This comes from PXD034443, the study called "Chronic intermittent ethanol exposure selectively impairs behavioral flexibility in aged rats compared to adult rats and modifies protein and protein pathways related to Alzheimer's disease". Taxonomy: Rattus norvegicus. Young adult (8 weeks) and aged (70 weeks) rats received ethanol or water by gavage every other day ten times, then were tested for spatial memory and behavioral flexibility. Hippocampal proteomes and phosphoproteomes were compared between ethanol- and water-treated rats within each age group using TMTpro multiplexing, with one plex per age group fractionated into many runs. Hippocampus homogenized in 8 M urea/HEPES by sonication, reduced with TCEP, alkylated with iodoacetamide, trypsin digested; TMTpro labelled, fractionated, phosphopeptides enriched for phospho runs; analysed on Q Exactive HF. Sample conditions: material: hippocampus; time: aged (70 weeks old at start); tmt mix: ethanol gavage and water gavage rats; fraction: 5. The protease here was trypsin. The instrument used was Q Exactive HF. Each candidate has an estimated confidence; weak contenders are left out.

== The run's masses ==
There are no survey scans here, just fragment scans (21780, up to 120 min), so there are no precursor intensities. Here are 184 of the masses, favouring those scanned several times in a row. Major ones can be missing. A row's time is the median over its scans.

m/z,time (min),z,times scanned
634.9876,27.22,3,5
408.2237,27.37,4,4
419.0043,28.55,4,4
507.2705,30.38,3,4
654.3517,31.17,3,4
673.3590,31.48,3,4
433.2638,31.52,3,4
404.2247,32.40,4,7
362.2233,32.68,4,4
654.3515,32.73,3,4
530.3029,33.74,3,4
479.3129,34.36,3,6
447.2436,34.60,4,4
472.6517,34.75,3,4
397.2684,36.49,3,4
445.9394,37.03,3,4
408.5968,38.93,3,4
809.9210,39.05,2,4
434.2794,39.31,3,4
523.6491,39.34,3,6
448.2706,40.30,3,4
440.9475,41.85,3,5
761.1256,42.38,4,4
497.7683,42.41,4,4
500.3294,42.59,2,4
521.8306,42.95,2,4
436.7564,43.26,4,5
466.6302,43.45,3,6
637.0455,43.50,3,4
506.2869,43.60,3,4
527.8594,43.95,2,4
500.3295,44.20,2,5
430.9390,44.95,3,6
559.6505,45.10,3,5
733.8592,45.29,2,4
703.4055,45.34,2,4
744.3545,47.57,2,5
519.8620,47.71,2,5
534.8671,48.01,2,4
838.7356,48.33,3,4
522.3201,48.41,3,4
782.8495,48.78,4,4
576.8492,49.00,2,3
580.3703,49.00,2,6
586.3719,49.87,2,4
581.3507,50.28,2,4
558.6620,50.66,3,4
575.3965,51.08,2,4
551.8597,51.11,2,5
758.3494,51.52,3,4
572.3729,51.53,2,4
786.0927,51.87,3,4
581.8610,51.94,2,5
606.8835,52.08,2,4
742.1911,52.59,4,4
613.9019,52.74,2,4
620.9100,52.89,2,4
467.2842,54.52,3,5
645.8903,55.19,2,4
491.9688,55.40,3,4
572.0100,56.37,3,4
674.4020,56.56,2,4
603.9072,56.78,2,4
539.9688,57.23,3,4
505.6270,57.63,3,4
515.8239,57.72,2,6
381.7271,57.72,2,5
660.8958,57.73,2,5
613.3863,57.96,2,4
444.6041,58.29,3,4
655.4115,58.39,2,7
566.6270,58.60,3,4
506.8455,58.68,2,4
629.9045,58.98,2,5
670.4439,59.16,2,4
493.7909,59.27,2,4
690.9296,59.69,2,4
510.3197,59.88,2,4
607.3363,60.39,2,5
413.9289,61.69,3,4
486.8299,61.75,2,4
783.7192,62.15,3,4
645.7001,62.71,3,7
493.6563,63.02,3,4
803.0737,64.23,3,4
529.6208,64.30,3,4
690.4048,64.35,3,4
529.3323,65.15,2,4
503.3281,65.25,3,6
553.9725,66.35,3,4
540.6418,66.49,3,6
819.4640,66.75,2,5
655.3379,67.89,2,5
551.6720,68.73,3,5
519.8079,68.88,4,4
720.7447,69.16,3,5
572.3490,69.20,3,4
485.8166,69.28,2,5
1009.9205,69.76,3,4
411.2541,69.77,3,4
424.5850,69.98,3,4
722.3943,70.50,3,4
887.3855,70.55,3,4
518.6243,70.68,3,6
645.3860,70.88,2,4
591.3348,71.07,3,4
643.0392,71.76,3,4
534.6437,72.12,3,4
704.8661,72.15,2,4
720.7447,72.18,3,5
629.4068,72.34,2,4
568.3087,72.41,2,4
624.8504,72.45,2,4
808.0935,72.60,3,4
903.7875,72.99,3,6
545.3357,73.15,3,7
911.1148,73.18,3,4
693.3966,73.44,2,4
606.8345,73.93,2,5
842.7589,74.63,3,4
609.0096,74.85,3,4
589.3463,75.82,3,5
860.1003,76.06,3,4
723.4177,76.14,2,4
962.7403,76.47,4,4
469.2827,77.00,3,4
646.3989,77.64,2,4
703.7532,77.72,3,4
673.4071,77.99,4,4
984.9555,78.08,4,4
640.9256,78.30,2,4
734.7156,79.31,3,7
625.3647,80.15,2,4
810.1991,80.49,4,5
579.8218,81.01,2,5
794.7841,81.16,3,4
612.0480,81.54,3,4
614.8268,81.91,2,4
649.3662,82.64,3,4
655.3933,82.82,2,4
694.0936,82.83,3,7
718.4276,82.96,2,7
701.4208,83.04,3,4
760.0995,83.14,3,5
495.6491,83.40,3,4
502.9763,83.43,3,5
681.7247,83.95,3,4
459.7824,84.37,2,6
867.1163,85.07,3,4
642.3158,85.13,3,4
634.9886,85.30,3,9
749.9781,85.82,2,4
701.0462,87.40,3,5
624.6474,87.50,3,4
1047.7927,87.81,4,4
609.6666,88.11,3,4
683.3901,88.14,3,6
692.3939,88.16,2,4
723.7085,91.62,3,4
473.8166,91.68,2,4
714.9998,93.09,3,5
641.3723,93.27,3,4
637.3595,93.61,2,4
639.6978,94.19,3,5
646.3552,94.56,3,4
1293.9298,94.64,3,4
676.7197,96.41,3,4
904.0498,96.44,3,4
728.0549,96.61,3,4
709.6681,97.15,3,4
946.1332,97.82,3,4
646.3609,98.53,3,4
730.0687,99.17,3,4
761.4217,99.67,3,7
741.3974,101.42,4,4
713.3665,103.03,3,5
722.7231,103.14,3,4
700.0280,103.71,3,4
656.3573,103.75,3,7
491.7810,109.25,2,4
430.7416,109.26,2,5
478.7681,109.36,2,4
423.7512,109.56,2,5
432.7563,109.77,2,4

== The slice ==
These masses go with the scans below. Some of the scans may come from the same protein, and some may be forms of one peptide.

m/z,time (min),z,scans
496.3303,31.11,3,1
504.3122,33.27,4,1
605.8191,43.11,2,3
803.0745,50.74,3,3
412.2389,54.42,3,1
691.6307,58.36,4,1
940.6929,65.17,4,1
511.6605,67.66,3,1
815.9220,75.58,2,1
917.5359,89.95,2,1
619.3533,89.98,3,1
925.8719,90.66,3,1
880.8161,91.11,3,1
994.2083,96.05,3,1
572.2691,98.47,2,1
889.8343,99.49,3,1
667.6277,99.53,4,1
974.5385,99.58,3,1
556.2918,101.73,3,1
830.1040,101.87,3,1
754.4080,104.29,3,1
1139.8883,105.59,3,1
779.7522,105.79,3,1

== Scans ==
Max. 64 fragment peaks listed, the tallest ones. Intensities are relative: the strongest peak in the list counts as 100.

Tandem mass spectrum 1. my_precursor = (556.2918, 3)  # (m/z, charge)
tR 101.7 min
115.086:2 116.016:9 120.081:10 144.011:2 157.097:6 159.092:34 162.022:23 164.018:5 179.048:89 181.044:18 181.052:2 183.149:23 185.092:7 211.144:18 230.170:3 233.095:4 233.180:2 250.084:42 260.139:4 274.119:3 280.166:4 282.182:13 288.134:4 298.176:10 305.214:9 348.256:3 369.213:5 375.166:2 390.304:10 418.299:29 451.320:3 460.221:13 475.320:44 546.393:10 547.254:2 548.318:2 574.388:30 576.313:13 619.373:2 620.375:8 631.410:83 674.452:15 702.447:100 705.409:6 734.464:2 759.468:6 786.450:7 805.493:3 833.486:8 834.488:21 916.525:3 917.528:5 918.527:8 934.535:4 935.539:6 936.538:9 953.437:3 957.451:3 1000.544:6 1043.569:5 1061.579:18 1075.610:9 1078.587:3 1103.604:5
Best match: [TMTpro]-IGVGAMTWSPLAC[Carbamidomethyl]
ID confidence: confident, 99%
From: Voltage-gated potassium channel subunit beta-1 (Kcnab1, P63144) (or a close relative)
Fragment annotation: {"157.097": "GV internal", "159.092": "W immonium", "179.048": "y1", "183.149": "PL-CO internal", "185.092": "SP internal", "211.144": "PL internal", "233.095": "MT internal", "250.084": "y2", "260.139": "TW-CO internal", "274.119": "WS internal", "280.166": "SPL-H2O internal", "282.182": "PLA internal", "288.134": "TW internal", "298.176": "SPL internal", "305.214": "cleaved tag", "369.213": "SPLA internal", "375.166": "TWS internal", "390.304": "a1", "418.299": "b1", "460.221": "y4", "475.320": "b2", "546.393": "a3", "547.254": "y5", "574.388": "b3", "631.410": "b4", "674.452": "a5", "702.447": "b5", "805.493": "a6", "833.486": "b6", "916.525": "b7-H2O", "934.535": "b7"}

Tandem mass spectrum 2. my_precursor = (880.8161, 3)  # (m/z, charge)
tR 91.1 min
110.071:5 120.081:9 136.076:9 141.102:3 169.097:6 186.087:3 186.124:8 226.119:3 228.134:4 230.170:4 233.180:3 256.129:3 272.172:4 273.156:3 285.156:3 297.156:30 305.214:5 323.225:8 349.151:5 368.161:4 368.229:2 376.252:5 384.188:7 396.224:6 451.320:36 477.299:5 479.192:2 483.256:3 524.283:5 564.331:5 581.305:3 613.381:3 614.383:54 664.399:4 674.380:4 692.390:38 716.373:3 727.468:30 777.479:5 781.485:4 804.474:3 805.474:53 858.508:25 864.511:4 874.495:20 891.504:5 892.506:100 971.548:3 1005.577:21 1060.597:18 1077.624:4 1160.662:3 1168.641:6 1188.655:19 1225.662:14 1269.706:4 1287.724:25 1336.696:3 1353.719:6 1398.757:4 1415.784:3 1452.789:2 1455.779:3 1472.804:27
Best match: [TMTpro]-ATSQISPAQVQGYFMLYK[TMTpro]
ID confidence: confident, 99%
From: Mitochondrial chaperone BCS1 (Bcs1l, A6JVV4)
Fragment annotation: {"120.081": "F immonium", "136.076": "Y immonium", "141.102": "PA-CO internal", "169.097": "PA internal", "186.087": "QG internal", "228.134": "QV internal", "256.129": "SPA internal", "285.156": "VQG internal", "297.156": "PAQ internal", "305.214": "cleaved tag", "349.151": "QGY internal", "368.161": "GYF internal", "376.252": "b1", "384.188": "SPAQ internal", "396.224": "PAQV internal", "451.320": "y1", "477.299": "b2", "524.283": "PAQVQ internal", "564.331": "b3", "581.305": "PAQVQG internal", "614.383": "y2", "664.399": "a4", "674.380": "b4-H2O", "692.390": "b4", "727.468": "y3", "777.479": "a5", "805.474": "b5", "858.508": "y4", "864.511": "a6", "874.495": "b6-H2O", "892.506": "b6", "971.548": "b7-H2O", "1005.577": "y5", "1060.597": "b8", "1160.662": "a9", "1168.641": "y6", "1188.655": "b9", "1225.662": "y7", "1269.706": "b10-H2O", "1287.724": "b10", "1336.696": "y8-NH3", "1353.719": "y8", "1398.757": "b11-NH3", "1415.784": "b11", "1452.789": "y9", "1455.779": "b12-NH3", "1472.804": "b12"}

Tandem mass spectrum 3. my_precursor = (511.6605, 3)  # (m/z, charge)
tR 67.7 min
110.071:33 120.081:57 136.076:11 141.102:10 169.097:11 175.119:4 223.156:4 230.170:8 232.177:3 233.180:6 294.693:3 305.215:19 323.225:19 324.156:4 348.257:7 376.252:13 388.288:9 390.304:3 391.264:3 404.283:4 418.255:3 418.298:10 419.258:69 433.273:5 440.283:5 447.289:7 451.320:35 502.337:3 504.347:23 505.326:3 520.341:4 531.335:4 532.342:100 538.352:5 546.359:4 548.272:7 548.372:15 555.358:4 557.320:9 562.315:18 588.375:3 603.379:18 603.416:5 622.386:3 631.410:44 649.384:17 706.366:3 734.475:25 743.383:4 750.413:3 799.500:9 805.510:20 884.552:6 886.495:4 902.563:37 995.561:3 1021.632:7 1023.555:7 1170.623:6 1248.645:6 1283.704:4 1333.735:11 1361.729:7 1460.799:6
Best match: [TMTpro]-NIVPALT[Dehydrated]SK[TMTpro]
ID confidence: fairly confident, 85%
Next best: [TMTpro]-NIVPALTS[Dehydrated]K[TMTpro] [doubtful, 5%]
Positional isomers that this scan does not fully resolve.
From: ATP-dependent (S)-NAD(P)H-hydrate dehydratase (Naxd, D4AAT7)
Fragment annotation, assuming the first: {"141.102": "PA-CO internal", "169.097": "PA internal", "305.215": "cleaved tag", "391.264": "a1", "419.258": "b1", "451.320": "y1", "504.347": "a2", "520.341": "y2-H2O", "532.342": "b2", "538.352": "y2", "603.379": "y3-H2O", "603.416": "a3", "631.410": "b3", "734.475": "y4", "799.500": "b5", "805.510": "y5", "884.552": "y6-H2O", "902.563": "y6"}

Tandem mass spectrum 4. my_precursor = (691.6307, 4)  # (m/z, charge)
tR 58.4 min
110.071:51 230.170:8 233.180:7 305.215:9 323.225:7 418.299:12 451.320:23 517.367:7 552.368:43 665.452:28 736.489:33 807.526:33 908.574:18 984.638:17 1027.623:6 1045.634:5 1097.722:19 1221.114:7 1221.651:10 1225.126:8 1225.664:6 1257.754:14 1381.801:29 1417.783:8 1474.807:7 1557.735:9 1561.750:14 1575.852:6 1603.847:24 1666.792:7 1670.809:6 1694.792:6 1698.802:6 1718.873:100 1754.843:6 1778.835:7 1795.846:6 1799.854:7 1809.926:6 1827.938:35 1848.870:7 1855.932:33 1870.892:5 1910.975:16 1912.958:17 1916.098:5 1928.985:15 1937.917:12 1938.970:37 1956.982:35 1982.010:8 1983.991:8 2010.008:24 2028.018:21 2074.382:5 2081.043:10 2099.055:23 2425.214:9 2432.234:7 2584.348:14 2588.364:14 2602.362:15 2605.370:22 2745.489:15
Best match: no confident match

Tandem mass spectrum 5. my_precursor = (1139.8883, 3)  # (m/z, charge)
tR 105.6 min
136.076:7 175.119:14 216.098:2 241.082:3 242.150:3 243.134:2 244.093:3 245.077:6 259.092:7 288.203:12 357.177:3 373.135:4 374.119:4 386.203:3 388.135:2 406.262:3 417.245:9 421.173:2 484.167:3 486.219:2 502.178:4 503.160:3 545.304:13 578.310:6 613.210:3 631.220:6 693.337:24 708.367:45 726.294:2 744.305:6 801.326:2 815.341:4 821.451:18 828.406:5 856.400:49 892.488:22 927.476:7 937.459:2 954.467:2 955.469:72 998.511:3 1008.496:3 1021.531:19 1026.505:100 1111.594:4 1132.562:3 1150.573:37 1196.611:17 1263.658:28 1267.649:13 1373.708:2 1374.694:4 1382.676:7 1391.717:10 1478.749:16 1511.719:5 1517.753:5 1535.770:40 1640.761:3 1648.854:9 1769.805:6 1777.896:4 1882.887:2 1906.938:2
Best match: [TMTpro]-TGDDYVAIGADEEELGSQIEEAIYQEIR
ID confidence: confident, 99%
From: Transcription elongation factor A protein 1 (Tcea1, Q4KLL0)
Fragment annotation: {"136.076": "Y immonium", "175.119": "y1", "216.098": "SQ internal", "241.082": "EE-H2O internal", "242.150": "QI internal", "243.134": "EL internal", "244.093": "GAD internal", "245.077": "DE internal", "259.092": "EE internal", "288.203": "y2", "357.177": "IGAD internal", "373.135": "GADE internal", "374.119": "DEE internal", "386.203": "LGSQ internal", "388.135": "EEE internal", "406.262": "b1", "417.245": "y3", "421.173": "YQE internal", "503.160": "DEEE internal", "545.304": "y4", "578.310": "b3", "693.337": "b4", "708.367": "y5", "821.451": "y6", "828.406": "a5", "856.400": "b5", "892.488": "y7", "927.476": "a6", "937.459": "b6-H2O", "955.469": "b6", "998.511": "a7", "1008.496": "b7-H2O", "1021.531": "y8", "1026.505": "b7", "1132.562": "y9-H2O", "1150.573": "y9", "1196.611": "b9", "1263.658": "y10", "1267.649": "b10", "1373.708": "y11-H2O", "1374.694": "y11-NH3", "1382.676": "b11", "1391.717": "y11", "1478.749": "y12", "1511.719": "b12", "1517.753": "y13-H2O", "1535.770": "y13", "1640.761": "b13", "1648.854": "y14", "1769.805": "b14", "1777.896": "y15", "1882.887": "b15", "1906.938": "y16"}

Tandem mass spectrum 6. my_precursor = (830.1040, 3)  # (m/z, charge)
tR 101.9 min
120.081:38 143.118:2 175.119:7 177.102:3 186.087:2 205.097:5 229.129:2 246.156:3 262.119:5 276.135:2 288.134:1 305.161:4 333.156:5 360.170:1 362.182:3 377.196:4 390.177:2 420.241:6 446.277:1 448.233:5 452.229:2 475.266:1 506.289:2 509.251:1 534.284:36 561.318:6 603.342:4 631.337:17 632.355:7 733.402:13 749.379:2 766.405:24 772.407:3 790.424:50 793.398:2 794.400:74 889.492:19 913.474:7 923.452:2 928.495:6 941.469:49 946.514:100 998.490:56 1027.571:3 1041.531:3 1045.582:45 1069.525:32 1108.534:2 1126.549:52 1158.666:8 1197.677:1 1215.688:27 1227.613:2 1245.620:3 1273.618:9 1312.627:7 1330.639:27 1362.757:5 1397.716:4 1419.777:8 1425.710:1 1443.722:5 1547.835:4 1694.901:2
Best match: [TMTpro]-DNPYFGAGFGLVGVGTALAMAR
ID confidence: confident, 99%
From: Mitochondrial chaperone BCS1 (Bcs1l, A6JVV4)
Fragment annotation: {"120.081": "F immonium", "175.119": "y1", "177.102": "FG-CO internal", "186.087": "GAG internal", "205.097": "FG internal", "229.129": "y2-NH3", "246.156": "y2", "262.119": "GFG internal", "276.135": "FGA internal", "333.156": "FGAG internal", "360.170": "y3-NH3", "377.196": "y3", "420.241": "b1", "448.233": "y4", "506.289": "a2", "534.284": "b2", "561.318": "y5", "603.342": "a3", "631.337": "b3", "632.355": "y6", "733.402": "y7", "766.405": "a4", "772.407": "y8-H2O", "790.424": "y8", "794.400": "b4", "889.492": "y9", "913.474": "a5", "923.452": "b5-H2O", "928.495": "y10-H2O", "941.469": "b5", "946.514": "y10", "998.490": "b6", "1027.571": "y11-H2O", "1041.531": "a7", "1045.582": "y11", "1069.525": "b7", "1108.534": "b8-H2O", "1126.549": "b8", "1158.666": "y12", "1197.677": "y13-H2O", "1215.688": "y13", "1245.620": "a9", "1273.618": "b9", "1312.627": "b10-H2O", "1330.639": "b10", "1362.757": "y14", "1419.777": "y15", "1425.710": "b11-H2O", "1443.722": "b11", "1547.835": "y17", "1694.901": "y18"}

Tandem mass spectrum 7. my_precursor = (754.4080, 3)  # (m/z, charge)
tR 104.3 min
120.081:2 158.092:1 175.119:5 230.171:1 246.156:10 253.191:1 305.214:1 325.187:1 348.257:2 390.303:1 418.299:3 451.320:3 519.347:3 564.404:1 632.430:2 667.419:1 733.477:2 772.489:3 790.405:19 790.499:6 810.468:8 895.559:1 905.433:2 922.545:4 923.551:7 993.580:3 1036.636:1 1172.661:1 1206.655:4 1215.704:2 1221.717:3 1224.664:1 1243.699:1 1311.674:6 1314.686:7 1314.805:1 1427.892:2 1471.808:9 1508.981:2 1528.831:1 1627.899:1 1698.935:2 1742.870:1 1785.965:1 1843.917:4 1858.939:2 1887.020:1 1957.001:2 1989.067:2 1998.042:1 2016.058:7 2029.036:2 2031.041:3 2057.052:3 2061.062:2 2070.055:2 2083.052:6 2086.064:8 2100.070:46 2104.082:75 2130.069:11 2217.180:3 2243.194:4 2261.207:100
Best match: unassigned

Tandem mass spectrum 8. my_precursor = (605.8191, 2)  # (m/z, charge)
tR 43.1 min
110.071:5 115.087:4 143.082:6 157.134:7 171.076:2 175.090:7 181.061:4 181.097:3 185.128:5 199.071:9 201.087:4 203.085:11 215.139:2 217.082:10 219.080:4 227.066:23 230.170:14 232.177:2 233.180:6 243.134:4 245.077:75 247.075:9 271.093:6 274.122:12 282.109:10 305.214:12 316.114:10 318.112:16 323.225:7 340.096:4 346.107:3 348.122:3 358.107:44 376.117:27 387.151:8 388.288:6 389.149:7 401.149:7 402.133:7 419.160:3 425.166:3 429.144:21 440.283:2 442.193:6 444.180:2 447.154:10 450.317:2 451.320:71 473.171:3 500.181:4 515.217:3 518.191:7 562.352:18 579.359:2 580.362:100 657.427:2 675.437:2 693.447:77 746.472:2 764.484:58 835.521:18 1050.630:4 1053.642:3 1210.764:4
Best match: [Acetyl]-MADSALEK[TMTpro]
ID confidence: doubtful, 15%
Next best: [Acetyl]-MADSAELK[TMTpro] [doubtful, 15%]
The peaks leave doubt about the order of one residue pair.
Fragment annotation, assuming the first: {"157.134": "AL-CO internal", "185.128": "AL internal", "215.139": "LE-CO internal", "243.134": "LE internal", "305.214": "cleaved tag", "419.160": "a4", "429.144": "b4-H2O", "447.154": "b4", "451.320": "y1", "500.181": "b5-H2O", "518.191": "b5", "562.352": "y2-H2O", "580.362": "y2", "675.437": "y3-H2O", "693.447": "y3", "746.472": "y4-H2O", "764.484": "y4"}

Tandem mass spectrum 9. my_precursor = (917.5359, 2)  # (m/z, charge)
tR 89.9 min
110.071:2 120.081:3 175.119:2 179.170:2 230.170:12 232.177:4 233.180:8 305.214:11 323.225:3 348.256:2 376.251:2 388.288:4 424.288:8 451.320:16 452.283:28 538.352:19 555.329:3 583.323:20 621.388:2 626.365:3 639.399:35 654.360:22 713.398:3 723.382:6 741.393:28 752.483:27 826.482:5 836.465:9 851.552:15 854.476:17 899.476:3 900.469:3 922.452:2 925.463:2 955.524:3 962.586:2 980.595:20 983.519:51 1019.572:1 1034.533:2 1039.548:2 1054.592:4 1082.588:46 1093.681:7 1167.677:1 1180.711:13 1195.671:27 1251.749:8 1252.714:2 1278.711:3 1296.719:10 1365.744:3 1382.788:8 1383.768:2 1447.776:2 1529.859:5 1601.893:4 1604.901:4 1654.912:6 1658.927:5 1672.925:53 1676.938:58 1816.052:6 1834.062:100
Best match: [TMTpro]-FMASIEVITSK[TMTpro]
ID confidence: confident, 99%
From: Sodium/calcium exchanger 2 (Slc8a2, P48768)
Fragment annotation: {"120.081": "F immonium", "305.214": "cleaved tag", "424.288": "a1", "451.320": "y1", "452.283": "b1", "538.352": "y2", "555.329": "a2", "583.323": "b2", "621.388": "y3-H2O", "639.399": "y3", "654.360": "b3", "713.398": "a4", "723.382": "b4-H2O", "741.393": "b4", "752.483": "y4", "826.482": "a5", "836.465": "b5-H2O", "851.552": "y5", "854.476": "b5", "955.524": "a6", "962.586": "y6-H2O", "980.595": "y6", "983.519": "b6", "1054.592": "a7", "1082.588": "b7", "1093.681": "y7", "1167.677": "a8", "1180.711": "y8", "1195.671": "b8", "1251.749": "y9", "1278.711": "b9-H2O", "1296.719": "b9", "1365.744": "b10-H2O", "1382.788": "y10", "1834.062": "prec"}

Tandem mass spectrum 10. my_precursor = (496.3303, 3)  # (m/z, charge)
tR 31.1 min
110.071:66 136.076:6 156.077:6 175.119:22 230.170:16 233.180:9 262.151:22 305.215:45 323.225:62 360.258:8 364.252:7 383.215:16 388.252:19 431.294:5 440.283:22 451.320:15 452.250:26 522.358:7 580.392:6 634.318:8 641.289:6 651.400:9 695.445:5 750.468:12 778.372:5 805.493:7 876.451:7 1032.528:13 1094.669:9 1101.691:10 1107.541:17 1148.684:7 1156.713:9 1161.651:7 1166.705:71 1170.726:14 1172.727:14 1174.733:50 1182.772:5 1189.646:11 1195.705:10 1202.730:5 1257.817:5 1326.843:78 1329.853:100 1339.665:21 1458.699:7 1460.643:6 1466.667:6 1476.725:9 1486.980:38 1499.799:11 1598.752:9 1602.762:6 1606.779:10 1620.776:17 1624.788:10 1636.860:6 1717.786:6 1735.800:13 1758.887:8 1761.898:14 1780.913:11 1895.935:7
Best match: unknown

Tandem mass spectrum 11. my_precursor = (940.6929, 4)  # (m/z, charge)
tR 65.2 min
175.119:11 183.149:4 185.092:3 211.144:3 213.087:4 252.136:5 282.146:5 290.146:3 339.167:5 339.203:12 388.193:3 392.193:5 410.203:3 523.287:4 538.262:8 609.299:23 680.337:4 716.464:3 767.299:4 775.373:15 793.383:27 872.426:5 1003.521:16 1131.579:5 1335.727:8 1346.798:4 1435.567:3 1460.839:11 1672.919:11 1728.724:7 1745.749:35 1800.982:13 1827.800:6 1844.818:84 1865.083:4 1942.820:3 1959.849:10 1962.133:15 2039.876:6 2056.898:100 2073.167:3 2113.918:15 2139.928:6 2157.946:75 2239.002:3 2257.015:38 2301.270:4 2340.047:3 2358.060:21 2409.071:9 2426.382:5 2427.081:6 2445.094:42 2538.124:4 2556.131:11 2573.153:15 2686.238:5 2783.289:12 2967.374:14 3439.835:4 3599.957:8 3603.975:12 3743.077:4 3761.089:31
Best match: [Acetyl]-AAPPGSAGAAPSPLQSTVTPDVPGRPAEQNETSC[Carbamidomethyl]EDR
ID confidence: confident, 98%
From: Uridine-cytidine kinase (Uckl1, A0A8I6GA89)
Fragment annotation: {"175.119": "y1", "183.149": "PL-CO internal", "185.092": "b2", "211.144": "PL internal", "213.087": "PD internal", "252.136": "PPG internal", "282.146": "b3", "290.146": "y2", "339.167": "PPGS internal", "339.203": "PLQ internal", "410.203": "PPGSA internal", "523.287": "PSPLQ internal", "767.299": "y6", "775.373": "b10-H2O", "793.383": "b10", "872.426": "b11-H2O", "1435.567": "y12", "1728.724": "y15-NH3", "1745.749": "y15", "1827.800": "y16-NH3", "1844.818": "y16", "1942.820": "y17-NH3", "1959.849": "y17", "2039.876": "y18-NH3", "2056.898": "y18", "2139.928": "y19-H2O", "2157.946": "y19", "2239.002": "y20-H2O", "2257.015": "y20", "2340.047": "y21-H2O", "2358.060": "y21", "2427.081": "y22-H2O", "2445.094": "y22", "2556.131": "y23-NH3", "2573.153": "y23", "2686.238": "y24", "2783.289": "y25", "2967.374": "y27"}

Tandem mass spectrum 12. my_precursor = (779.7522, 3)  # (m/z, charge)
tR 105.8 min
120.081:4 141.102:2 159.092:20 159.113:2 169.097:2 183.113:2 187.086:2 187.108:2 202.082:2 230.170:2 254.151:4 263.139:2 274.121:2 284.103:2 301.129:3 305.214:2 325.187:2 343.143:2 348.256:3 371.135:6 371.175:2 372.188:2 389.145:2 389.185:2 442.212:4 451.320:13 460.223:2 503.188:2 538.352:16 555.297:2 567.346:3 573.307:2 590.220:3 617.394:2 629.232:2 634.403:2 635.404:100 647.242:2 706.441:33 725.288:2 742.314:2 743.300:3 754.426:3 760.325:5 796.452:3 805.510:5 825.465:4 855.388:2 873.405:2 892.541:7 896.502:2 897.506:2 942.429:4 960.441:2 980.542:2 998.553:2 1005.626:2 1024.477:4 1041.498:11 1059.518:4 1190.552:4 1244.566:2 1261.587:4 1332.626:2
Best match: DSWNSGIISVMAALSVAPSK[TMTpro]
ID confidence: confident, 99%
From: MICOS complex subunit MIC13 (Micos13, M0R719)
Fragment annotation: {"141.102": "AP-CO internal", "159.092": "W immonium", "159.113": "SV-CO internal", "169.097": "AP internal", "187.108": "SV internal", "202.082": "NS internal", "274.121": "SW internal", "301.129": "WN internal", "305.214": "cleaved tag", "371.135": "b3-H2O", "372.188": "NSGI internal", "389.145": "b3", "389.185": "SVMA internal", "451.320": "y1", "503.188": "b4", "538.352": "y2", "590.220": "b5", "617.394": "y3-H2O", "629.232": "b6-H2O", "635.404": "y3", "647.242": "b6", "706.441": "y4", "742.314": "b7-H2O", "743.300": "b7-NH3", "760.325": "b7", "805.510": "y5", "873.405": "b8", "892.541": "y6", "942.429": "b9-H2O", "960.441": "b9", "1005.626": "y7", "1041.498": "b10-H2O", "1059.518": "b10", "1190.552": "b11", "1244.566": "b12-NH3", "1261.587": "b12", "1332.626": "b13"}

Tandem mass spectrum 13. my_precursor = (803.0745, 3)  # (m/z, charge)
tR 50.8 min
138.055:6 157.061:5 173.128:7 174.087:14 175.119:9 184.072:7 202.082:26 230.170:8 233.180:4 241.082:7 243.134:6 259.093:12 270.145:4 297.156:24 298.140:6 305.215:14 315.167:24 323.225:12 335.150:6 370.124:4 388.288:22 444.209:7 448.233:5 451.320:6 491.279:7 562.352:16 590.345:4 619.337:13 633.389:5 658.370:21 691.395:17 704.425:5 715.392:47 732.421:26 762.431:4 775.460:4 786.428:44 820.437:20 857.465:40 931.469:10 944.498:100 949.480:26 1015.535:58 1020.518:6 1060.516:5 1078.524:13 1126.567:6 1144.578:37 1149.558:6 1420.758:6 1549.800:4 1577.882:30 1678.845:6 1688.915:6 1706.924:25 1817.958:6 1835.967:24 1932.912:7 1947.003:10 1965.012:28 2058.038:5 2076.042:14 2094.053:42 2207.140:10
Best match: NSIEEEEK[TMTpro]EASAAGPIIC[Carbamidomethyl]R
ID confidence: confident, 99%
From: Proton myo-inositol cotransporter (Slc2a13, Q921A2)
Fragment annotation: {"174.087": "a2", "175.119": "y1", "184.072": "b2-H2O", "202.082": "b2", "241.082": "EE-H2O internal", "243.134": "IE internal", "259.093": "EE internal", "297.156": "b3-H2O", "298.140": "b3-NH3", "305.215": "cleaved tag", "315.167": "b3", "335.150": "y2", "444.209": "b4", "448.233": "y3", "562.352": "EK[TMTpro] internal", "633.389": "K[TMTpro]EA internal", "658.370": "y5", "691.395": "EEK[TMTpro] internal", "715.392": "y6", "762.431": "EK[TMTpro]EA internal", "786.428": "y7", "820.437": "EEEK[TMTpro] internal", "857.465": "y8", "944.498": "y9", "1015.535": "y10", "1126.567": "y11-H2O", "1144.578": "y11", "2076.042": "y16-NH3"}

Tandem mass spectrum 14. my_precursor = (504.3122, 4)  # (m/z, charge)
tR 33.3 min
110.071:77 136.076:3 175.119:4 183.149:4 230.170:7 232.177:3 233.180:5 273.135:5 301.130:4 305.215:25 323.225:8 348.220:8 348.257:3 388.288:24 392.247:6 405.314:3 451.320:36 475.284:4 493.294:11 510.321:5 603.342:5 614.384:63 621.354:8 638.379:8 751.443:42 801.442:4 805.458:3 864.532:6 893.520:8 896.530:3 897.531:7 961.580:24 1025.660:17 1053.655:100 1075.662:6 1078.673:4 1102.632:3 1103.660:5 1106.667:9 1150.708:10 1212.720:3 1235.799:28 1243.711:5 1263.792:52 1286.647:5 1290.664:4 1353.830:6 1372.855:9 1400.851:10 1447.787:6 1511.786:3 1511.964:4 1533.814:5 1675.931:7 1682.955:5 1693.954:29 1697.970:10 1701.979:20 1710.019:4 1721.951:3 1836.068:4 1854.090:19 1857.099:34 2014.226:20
Best match: [TMTpro]-STQK[TMTpro]PLHYK[TMTpro]
ID confidence: confident, 99%
From: Peptidyl-prolyl cis-trans isomerase G (Ppig, O55035)
Fragment annotation: {"110.071": "H immonium", "136.076": "Y immonium", "273.135": "HY-CO internal", "301.130": "HY internal", "305.215": "cleaved tag", "392.247": "b1", "451.320": "y1", "475.284": "b2-H2O", "493.294": "b2", "603.342": "b3-H2O", "614.384": "y2", "621.354": "b3", "751.443": "y3", "864.532": "y4", "961.580": "y5", "1025.660": "a4", "1053.655": "b4", "1150.708": "b5", "1235.799": "a6", "1263.792": "b6", "1372.855": "a7", "1400.851": "b7", "2014.226": "prec"}

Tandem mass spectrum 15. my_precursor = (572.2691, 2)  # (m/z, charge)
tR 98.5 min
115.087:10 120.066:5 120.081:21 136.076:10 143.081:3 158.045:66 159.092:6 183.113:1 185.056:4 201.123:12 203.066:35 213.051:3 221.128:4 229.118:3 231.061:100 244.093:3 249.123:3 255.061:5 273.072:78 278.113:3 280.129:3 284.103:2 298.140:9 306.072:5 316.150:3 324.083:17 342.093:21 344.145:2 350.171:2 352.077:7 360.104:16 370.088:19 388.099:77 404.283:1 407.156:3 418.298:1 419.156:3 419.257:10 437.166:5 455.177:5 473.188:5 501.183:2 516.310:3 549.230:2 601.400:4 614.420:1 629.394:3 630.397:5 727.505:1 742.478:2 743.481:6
Best match: unknown

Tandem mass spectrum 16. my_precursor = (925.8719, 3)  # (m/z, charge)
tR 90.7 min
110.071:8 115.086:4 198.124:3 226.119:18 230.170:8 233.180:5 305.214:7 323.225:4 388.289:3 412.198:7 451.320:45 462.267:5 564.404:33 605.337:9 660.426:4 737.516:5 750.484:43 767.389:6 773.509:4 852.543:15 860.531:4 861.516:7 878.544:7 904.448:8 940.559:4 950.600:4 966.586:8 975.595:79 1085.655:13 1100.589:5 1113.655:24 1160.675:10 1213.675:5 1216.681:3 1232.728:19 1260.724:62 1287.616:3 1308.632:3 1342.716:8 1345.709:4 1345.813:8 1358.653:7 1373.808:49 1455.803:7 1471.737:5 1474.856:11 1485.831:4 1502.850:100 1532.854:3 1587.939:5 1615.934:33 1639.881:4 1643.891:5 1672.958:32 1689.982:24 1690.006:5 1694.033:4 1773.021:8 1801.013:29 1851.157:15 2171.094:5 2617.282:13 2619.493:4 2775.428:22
Best match: [TMTpro]-K[TMTpro]DNFFIELGQPQWLK[TMTpro]
ID confidence: confident, 99%
From: Sodium/calcium exchanger 2 (Slc8a2, P48768)
Fragment annotation: {"198.124": "QP-CO internal", "226.119": "QP internal", "305.214": "cleaved tag", "412.198": "PQW internal", "451.320": "y1", "564.404": "y2", "737.516": "b1", "750.484": "y3", "852.543": "b2", "860.531": "y4-H2O", "861.516": "y4-NH3", "878.544": "y4", "966.586": "b3", "975.595": "y5", "1085.655": "a4", "1113.655": "b4", "1160.675": "y7", "1232.728": "a5", "1260.724": "b5", "1345.813": "a6", "1373.808": "b6", "1474.856": "a7", "1485.831": "b7-NH3", "1502.850": "b7", "1587.939": "a8", "1615.934": "b8", "1672.958": "b9", "1773.021": "a10", "1801.013": "b10"}

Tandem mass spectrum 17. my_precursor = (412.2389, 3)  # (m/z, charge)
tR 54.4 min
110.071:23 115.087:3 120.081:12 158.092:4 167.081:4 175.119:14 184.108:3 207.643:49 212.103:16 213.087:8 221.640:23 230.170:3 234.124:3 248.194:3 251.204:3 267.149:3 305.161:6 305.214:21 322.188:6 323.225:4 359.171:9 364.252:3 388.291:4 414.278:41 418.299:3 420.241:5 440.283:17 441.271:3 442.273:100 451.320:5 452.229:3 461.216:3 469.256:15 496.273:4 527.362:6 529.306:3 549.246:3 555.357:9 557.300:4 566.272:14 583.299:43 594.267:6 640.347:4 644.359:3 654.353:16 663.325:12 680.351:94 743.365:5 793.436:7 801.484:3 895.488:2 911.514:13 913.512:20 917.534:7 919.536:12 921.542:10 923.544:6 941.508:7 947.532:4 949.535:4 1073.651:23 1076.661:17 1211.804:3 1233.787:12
Best match: [TMTpro]-HLPNFFR
ID confidence: confident, 99%
From: tRNA (guanine-N(7)-)-methyltransferase (Mettl1, M0R637)
Fragment annotation: {"110.071": "H immonium", "120.081": "F immonium", "158.092": "y1-NH3", "175.119": "y1", "184.108": "PN-CO internal", "212.103": "PN internal", "221.640": "b1^2", "305.161": "y2-NH3", "305.214": "cleaved tag", "322.188": "y2", "359.171": "PNF internal", "414.278": "a1", "442.273": "b1", "452.229": "y3-NH3", "469.256": "y3", "527.362": "a2", "555.357": "b2", "566.272": "y4-NH3", "583.299": "y4", "663.325": "y5-NH3", "680.351": "y5", "793.436": "y6"}

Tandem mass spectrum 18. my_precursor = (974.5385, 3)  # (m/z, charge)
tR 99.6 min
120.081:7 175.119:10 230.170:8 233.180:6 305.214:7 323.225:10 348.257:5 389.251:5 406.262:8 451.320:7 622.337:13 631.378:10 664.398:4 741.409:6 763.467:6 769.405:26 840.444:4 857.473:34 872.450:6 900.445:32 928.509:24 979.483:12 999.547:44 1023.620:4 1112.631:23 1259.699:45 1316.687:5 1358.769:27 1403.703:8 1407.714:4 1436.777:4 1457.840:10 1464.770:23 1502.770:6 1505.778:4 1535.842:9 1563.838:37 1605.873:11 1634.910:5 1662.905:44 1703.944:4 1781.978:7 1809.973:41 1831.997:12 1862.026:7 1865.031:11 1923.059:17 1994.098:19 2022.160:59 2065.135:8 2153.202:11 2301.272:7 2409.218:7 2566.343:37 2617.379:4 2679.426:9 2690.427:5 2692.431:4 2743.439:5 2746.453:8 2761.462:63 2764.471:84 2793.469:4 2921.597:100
Best match: none found

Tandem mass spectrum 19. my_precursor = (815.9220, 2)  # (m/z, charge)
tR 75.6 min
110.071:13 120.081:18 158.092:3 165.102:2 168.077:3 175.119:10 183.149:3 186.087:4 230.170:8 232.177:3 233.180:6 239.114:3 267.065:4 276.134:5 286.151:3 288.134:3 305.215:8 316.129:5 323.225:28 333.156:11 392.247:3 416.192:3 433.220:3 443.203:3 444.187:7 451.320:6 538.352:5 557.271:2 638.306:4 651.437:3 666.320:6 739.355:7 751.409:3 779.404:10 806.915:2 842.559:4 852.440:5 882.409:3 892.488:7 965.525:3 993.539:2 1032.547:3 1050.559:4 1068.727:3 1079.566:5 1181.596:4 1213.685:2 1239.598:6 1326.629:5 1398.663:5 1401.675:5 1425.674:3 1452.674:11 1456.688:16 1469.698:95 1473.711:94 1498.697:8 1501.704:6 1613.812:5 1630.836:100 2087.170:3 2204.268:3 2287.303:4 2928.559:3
Best match: no confident match

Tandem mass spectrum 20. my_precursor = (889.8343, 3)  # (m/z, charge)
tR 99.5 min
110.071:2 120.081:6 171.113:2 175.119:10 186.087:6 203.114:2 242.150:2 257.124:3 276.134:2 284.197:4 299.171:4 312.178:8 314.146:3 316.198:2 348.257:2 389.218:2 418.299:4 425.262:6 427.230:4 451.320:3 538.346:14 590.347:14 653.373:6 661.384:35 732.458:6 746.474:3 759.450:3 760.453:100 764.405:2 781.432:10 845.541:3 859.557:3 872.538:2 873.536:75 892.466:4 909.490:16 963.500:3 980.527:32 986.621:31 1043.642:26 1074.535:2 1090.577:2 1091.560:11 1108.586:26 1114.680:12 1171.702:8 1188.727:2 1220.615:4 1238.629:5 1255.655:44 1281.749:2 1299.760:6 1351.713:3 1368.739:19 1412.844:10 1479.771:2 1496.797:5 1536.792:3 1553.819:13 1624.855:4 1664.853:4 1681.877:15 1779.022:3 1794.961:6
Best match: [TMTpro]-LGDAVILGAGQLFQAQQDLLHR
ID confidence: confident, 99%
From: Nucleoporin 160 (Nup160, D3ZBL6)
Fragment annotation: {"110.071": "H immonium", "120.081": "F immonium", "171.113": "AV internal", "175.119": "y1", "186.087": "GQ internal", "242.150": "QL internal", "257.124": "QQ internal", "276.134": "FQ internal", "284.197": "AVI internal", "299.171": "GQL internal", "312.178": "y2", "314.146": "GAGQ internal", "389.218": "QLF internal", "418.299": "b1", "425.262": "y3", "538.346": "y4", "590.347": "b3", "653.373": "y5", "661.384": "b4", "732.458": "a5", "760.453": "b5", "764.405": "y6-NH3", "781.432": "y6", "845.541": "a6", "873.536": "b6", "892.466": "y7-NH3", "909.490": "y7", "963.500": "y8-NH3", "980.527": "y8", "986.621": "b7", "1043.642": "b8", "1090.577": "y9-H2O", "1091.560": "y9-NH3", "1108.586": "y9", "1114.680": "b9", "1171.702": "b10", "1238.629": "y10-NH3", "1255.655": "y10", "1281.749": "b11-H2O", "1299.760": "b11", "1351.713": "y11-NH3", "1368.739": "y11", "1412.844": "b12", "1479.771": "y12-NH3", "1496.797": "y12", "1536.792": "y13-NH3", "1553.819": "y13", "1624.855": "y14", "1664.853": "y15-NH3", "1681.877": "y15", "1794.961": "y16"}

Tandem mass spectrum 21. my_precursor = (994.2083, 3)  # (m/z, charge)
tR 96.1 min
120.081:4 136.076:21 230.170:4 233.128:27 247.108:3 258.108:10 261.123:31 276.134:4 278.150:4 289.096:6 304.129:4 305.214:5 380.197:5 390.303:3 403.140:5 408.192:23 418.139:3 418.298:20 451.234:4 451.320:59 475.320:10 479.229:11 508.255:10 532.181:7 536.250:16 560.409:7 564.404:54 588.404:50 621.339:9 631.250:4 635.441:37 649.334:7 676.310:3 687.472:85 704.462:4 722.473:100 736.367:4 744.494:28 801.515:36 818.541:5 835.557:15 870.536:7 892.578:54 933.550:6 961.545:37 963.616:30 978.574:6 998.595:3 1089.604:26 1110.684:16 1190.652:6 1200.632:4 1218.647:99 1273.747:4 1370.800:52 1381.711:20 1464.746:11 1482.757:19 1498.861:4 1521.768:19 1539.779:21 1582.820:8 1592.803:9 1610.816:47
Best match: [TMTpro]-IGIVGGC[Carbamidomethyl]QEYTGAPYFAGISALK[TMTpro]
ID confidence: confident, 99%
From: ATP-dependent (S)-NAD(P)H-hydrate dehydratase (Naxd, D4AAT7)
Fragment annotation: {"120.081": "F immonium", "136.076": "Y immonium", "233.128": "PY-CO internal", "258.108": "QE internal", "261.123": "PY internal", "276.134": "FAG internal", "289.096": "C[Carbamidomethyl]Q internal", "305.214": "cleaved tag", "390.303": "a1", "403.140": "GGC[Carbamidomethyl]Q internal", "408.192": "PYF internal", "418.139": "C[Carbamidomethyl]QE internal", "418.298": "b1", "451.320": "y1", "475.320": "b2", "479.229": "APYF internal", "536.250": "PYFAG internal", "560.409": "a3", "564.404": "y2", "588.404": "b3", "635.441": "y3", "649.334": "PYFAGI internal", "687.472": "b4", "704.462": "y4-H2O", "722.473": "y4", "744.494": "b5", "801.515": "b6", "835.557": "y5", "892.578": "y6", "933.550": "a7", "961.545": "b7", "963.616": "y7", "1089.604": "b8", "1110.684": "y8", "1190.652": "a9", "1200.632": "b9-H2O", "1218.647": "b9", "1273.747": "y9", "1370.800": "y10", "1381.711": "b10", "1464.746": "b11-H2O", "1482.757": "b11", "1498.861": "y12", "1521.768": "b12-H2O", "1539.779": "b12", "1582.820": "a13", "1592.803": "b13-H2O", "1610.816": "b13"}

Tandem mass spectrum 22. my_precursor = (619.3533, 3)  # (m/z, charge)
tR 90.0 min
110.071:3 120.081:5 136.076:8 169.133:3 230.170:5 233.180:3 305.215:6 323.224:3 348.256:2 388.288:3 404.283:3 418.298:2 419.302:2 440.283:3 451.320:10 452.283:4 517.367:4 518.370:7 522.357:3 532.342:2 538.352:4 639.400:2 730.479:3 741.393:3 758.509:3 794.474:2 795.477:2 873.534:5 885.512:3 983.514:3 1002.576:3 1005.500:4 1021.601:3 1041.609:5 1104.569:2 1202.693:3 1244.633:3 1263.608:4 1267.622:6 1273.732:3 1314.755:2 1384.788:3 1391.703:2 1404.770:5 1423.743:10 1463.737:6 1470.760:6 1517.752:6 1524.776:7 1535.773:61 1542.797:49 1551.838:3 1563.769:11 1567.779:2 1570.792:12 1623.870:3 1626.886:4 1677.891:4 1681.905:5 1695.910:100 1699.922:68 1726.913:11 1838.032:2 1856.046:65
Best match: [TMTpro]-FMASIEVITSK[TMTpro], carrying a sodium ion in place of a proton (+21.982 Da) at an undetermined site
ID confidence: tentative, 40%
From: Sodium/calcium exchanger 2 (Slc8a2, P48768), if the peptide is right
Fragment annotation: {"120.081": "F immonium", "305.215": "cleaved tag", "451.320": "y1", "452.283": "b1", "538.352": "y2", "639.400": "y3", "741.393": "b4", "1002.576": "y6", "1005.500": "b6", "1104.569": "b7", "1202.693": "y8", "1273.732": "y9", "1404.770": "y10", "1856.046": "prec"}

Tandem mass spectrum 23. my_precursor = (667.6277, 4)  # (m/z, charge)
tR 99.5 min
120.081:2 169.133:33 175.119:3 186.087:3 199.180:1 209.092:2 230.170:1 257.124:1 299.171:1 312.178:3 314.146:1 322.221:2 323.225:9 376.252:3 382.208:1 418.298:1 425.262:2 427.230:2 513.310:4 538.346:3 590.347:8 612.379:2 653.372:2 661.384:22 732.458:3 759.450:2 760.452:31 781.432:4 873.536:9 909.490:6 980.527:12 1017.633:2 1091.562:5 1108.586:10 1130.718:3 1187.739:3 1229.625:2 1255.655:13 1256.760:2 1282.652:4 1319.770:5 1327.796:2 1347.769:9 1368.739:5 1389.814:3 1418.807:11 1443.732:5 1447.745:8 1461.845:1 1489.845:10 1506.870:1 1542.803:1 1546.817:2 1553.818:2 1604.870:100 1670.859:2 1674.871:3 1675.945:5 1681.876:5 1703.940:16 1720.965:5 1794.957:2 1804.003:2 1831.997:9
The same neutral mass as scan 20, in a different charge state and at about the same time. The peaks in common include that scan's y7, y8, y9, y10, y11, y13, y15 and y16.
Best match: [TMTpro]-LGDAVILGAGQLFQAQQDLLHR
ID confidence: confident, 99%
From: Nucleoporin 160 (Nup160, D3ZBL6)
Fragment annotation: {"120.081": "F immonium", "175.119": "y1", "186.087": "GAG internal", "257.124": "AGQ internal", "299.171": "GQL internal", "312.178": "y2", "314.146": "GAGQ internal", "418.298": "b1", "425.262": "y3", "538.346": "y4", "590.347": "b3", "653.372": "y5", "661.384": "b4", "732.458": "a5", "760.452": "b5", "781.432": "y6", "873.536": "b6", "909.490": "y7", "980.527": "y8", "1091.562": "y9-NH3", "1108.586": "y9", "1255.655": "y10", "1368.739": "y11", "1553.818": "y13", "1681.876": "y15", "1794.957": "y16"}

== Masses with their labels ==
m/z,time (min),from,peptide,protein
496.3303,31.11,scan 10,no label,-
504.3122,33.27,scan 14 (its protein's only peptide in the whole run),[TMTpro]-STQK[TMTpro]PLHYK[TMTpro],Ppig (rests on one peptide)
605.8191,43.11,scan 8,[Acetyl]-MADSALEK[TMTpro] (only a guess),-
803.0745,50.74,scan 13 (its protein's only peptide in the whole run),NSIEEEEK[TMTpro]EASAAGPIIC[Carbamidomethyl]R,Slc2a13 (rests on one peptide)
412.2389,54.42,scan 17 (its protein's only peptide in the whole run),[TMTpro]-HLPNFFR,Mettl1 (rests on one peptide)
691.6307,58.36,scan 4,no label,-
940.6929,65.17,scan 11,[Acetyl]-AAPPGSAGAAPSPLQSTVTPDVPGRPAEQNETSC[Carbamidomethyl]EDR,Uckl1
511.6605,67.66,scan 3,[TMTpro]-NIVPALT[Dehydrated]SK[TMTpro] (site uncertain),Naxd
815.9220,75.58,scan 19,no label,-
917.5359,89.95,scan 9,[TMTpro]-FMASIEVITSK[TMTpro],Slc8a2
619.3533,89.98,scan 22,"[TMTpro]-FMASIEVITSK[TMTpro], carrying a sodium ion in place of a proton (+21.982 Da) at an undetermined site (only a guess)","Slc8a2, if the peptide is right"
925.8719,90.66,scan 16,[TMTpro]-K[TMTpro]DNFFIELGQPQWLK[TMTpro],Slc8a2
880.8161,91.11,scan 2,[TMTpro]-ATSQISPAQVQGYFMLYK[TMTpro],Bcs1l
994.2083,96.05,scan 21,[TMTpro]-IGIVGGC[Carbamidomethyl]QEYTGAPYFAGISALK[TMTpro],Naxd
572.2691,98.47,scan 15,no label,-
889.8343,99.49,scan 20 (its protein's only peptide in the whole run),[TMTpro]-LGDAVILGAGQLFQAQQDLLHR,Nup160 (rests on one peptide)
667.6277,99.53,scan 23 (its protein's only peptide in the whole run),[TMTpro]-LGDAVILGAGQLFQAQQDLLHR,Nup160 (rests on one peptide)
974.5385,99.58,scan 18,no label,-
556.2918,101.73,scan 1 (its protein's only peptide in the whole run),[TMTpro]-IGVGAMTWSPLAC[Carbamidomethyl],Kcnab1 (or a close relative) (rests on one peptide)
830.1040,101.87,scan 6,[TMTpro]-DNPYFGAGFGLVGVGTALAMAR,Bcs1l
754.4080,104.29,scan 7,no label,-
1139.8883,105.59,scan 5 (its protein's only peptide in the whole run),[TMTpro]-TGDDYVAIGADEEELGSQIEEAIYQEIR,Tcea1 (rests on one peptide)
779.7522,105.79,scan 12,DSWNSGIISVMAALSVAPSK[TMTpro],Micos13

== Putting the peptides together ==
- Scans 2 and 6: 2 peptides of Mitochondrial chaperone BCS1 (Bcs1l, A6JVV4). These scans cover residues 12-33 and 387-404 of its 418 residues.
- Scans 3 and 21: 2 peptides of ATP-dependent (S)-NAD(P)H-hydrate dehydratase (Naxd, D4AAT7). These scans cover residues 55-63 and 72-94 of its 343 residues.
- Scans 9 and 16: 2 peptides of Sodium/calcium exchanger 2 (Slc8a2, P48768). These scans cover residues 93-103 and 604-618 of its 921 residues. Scan 22 may belong here too.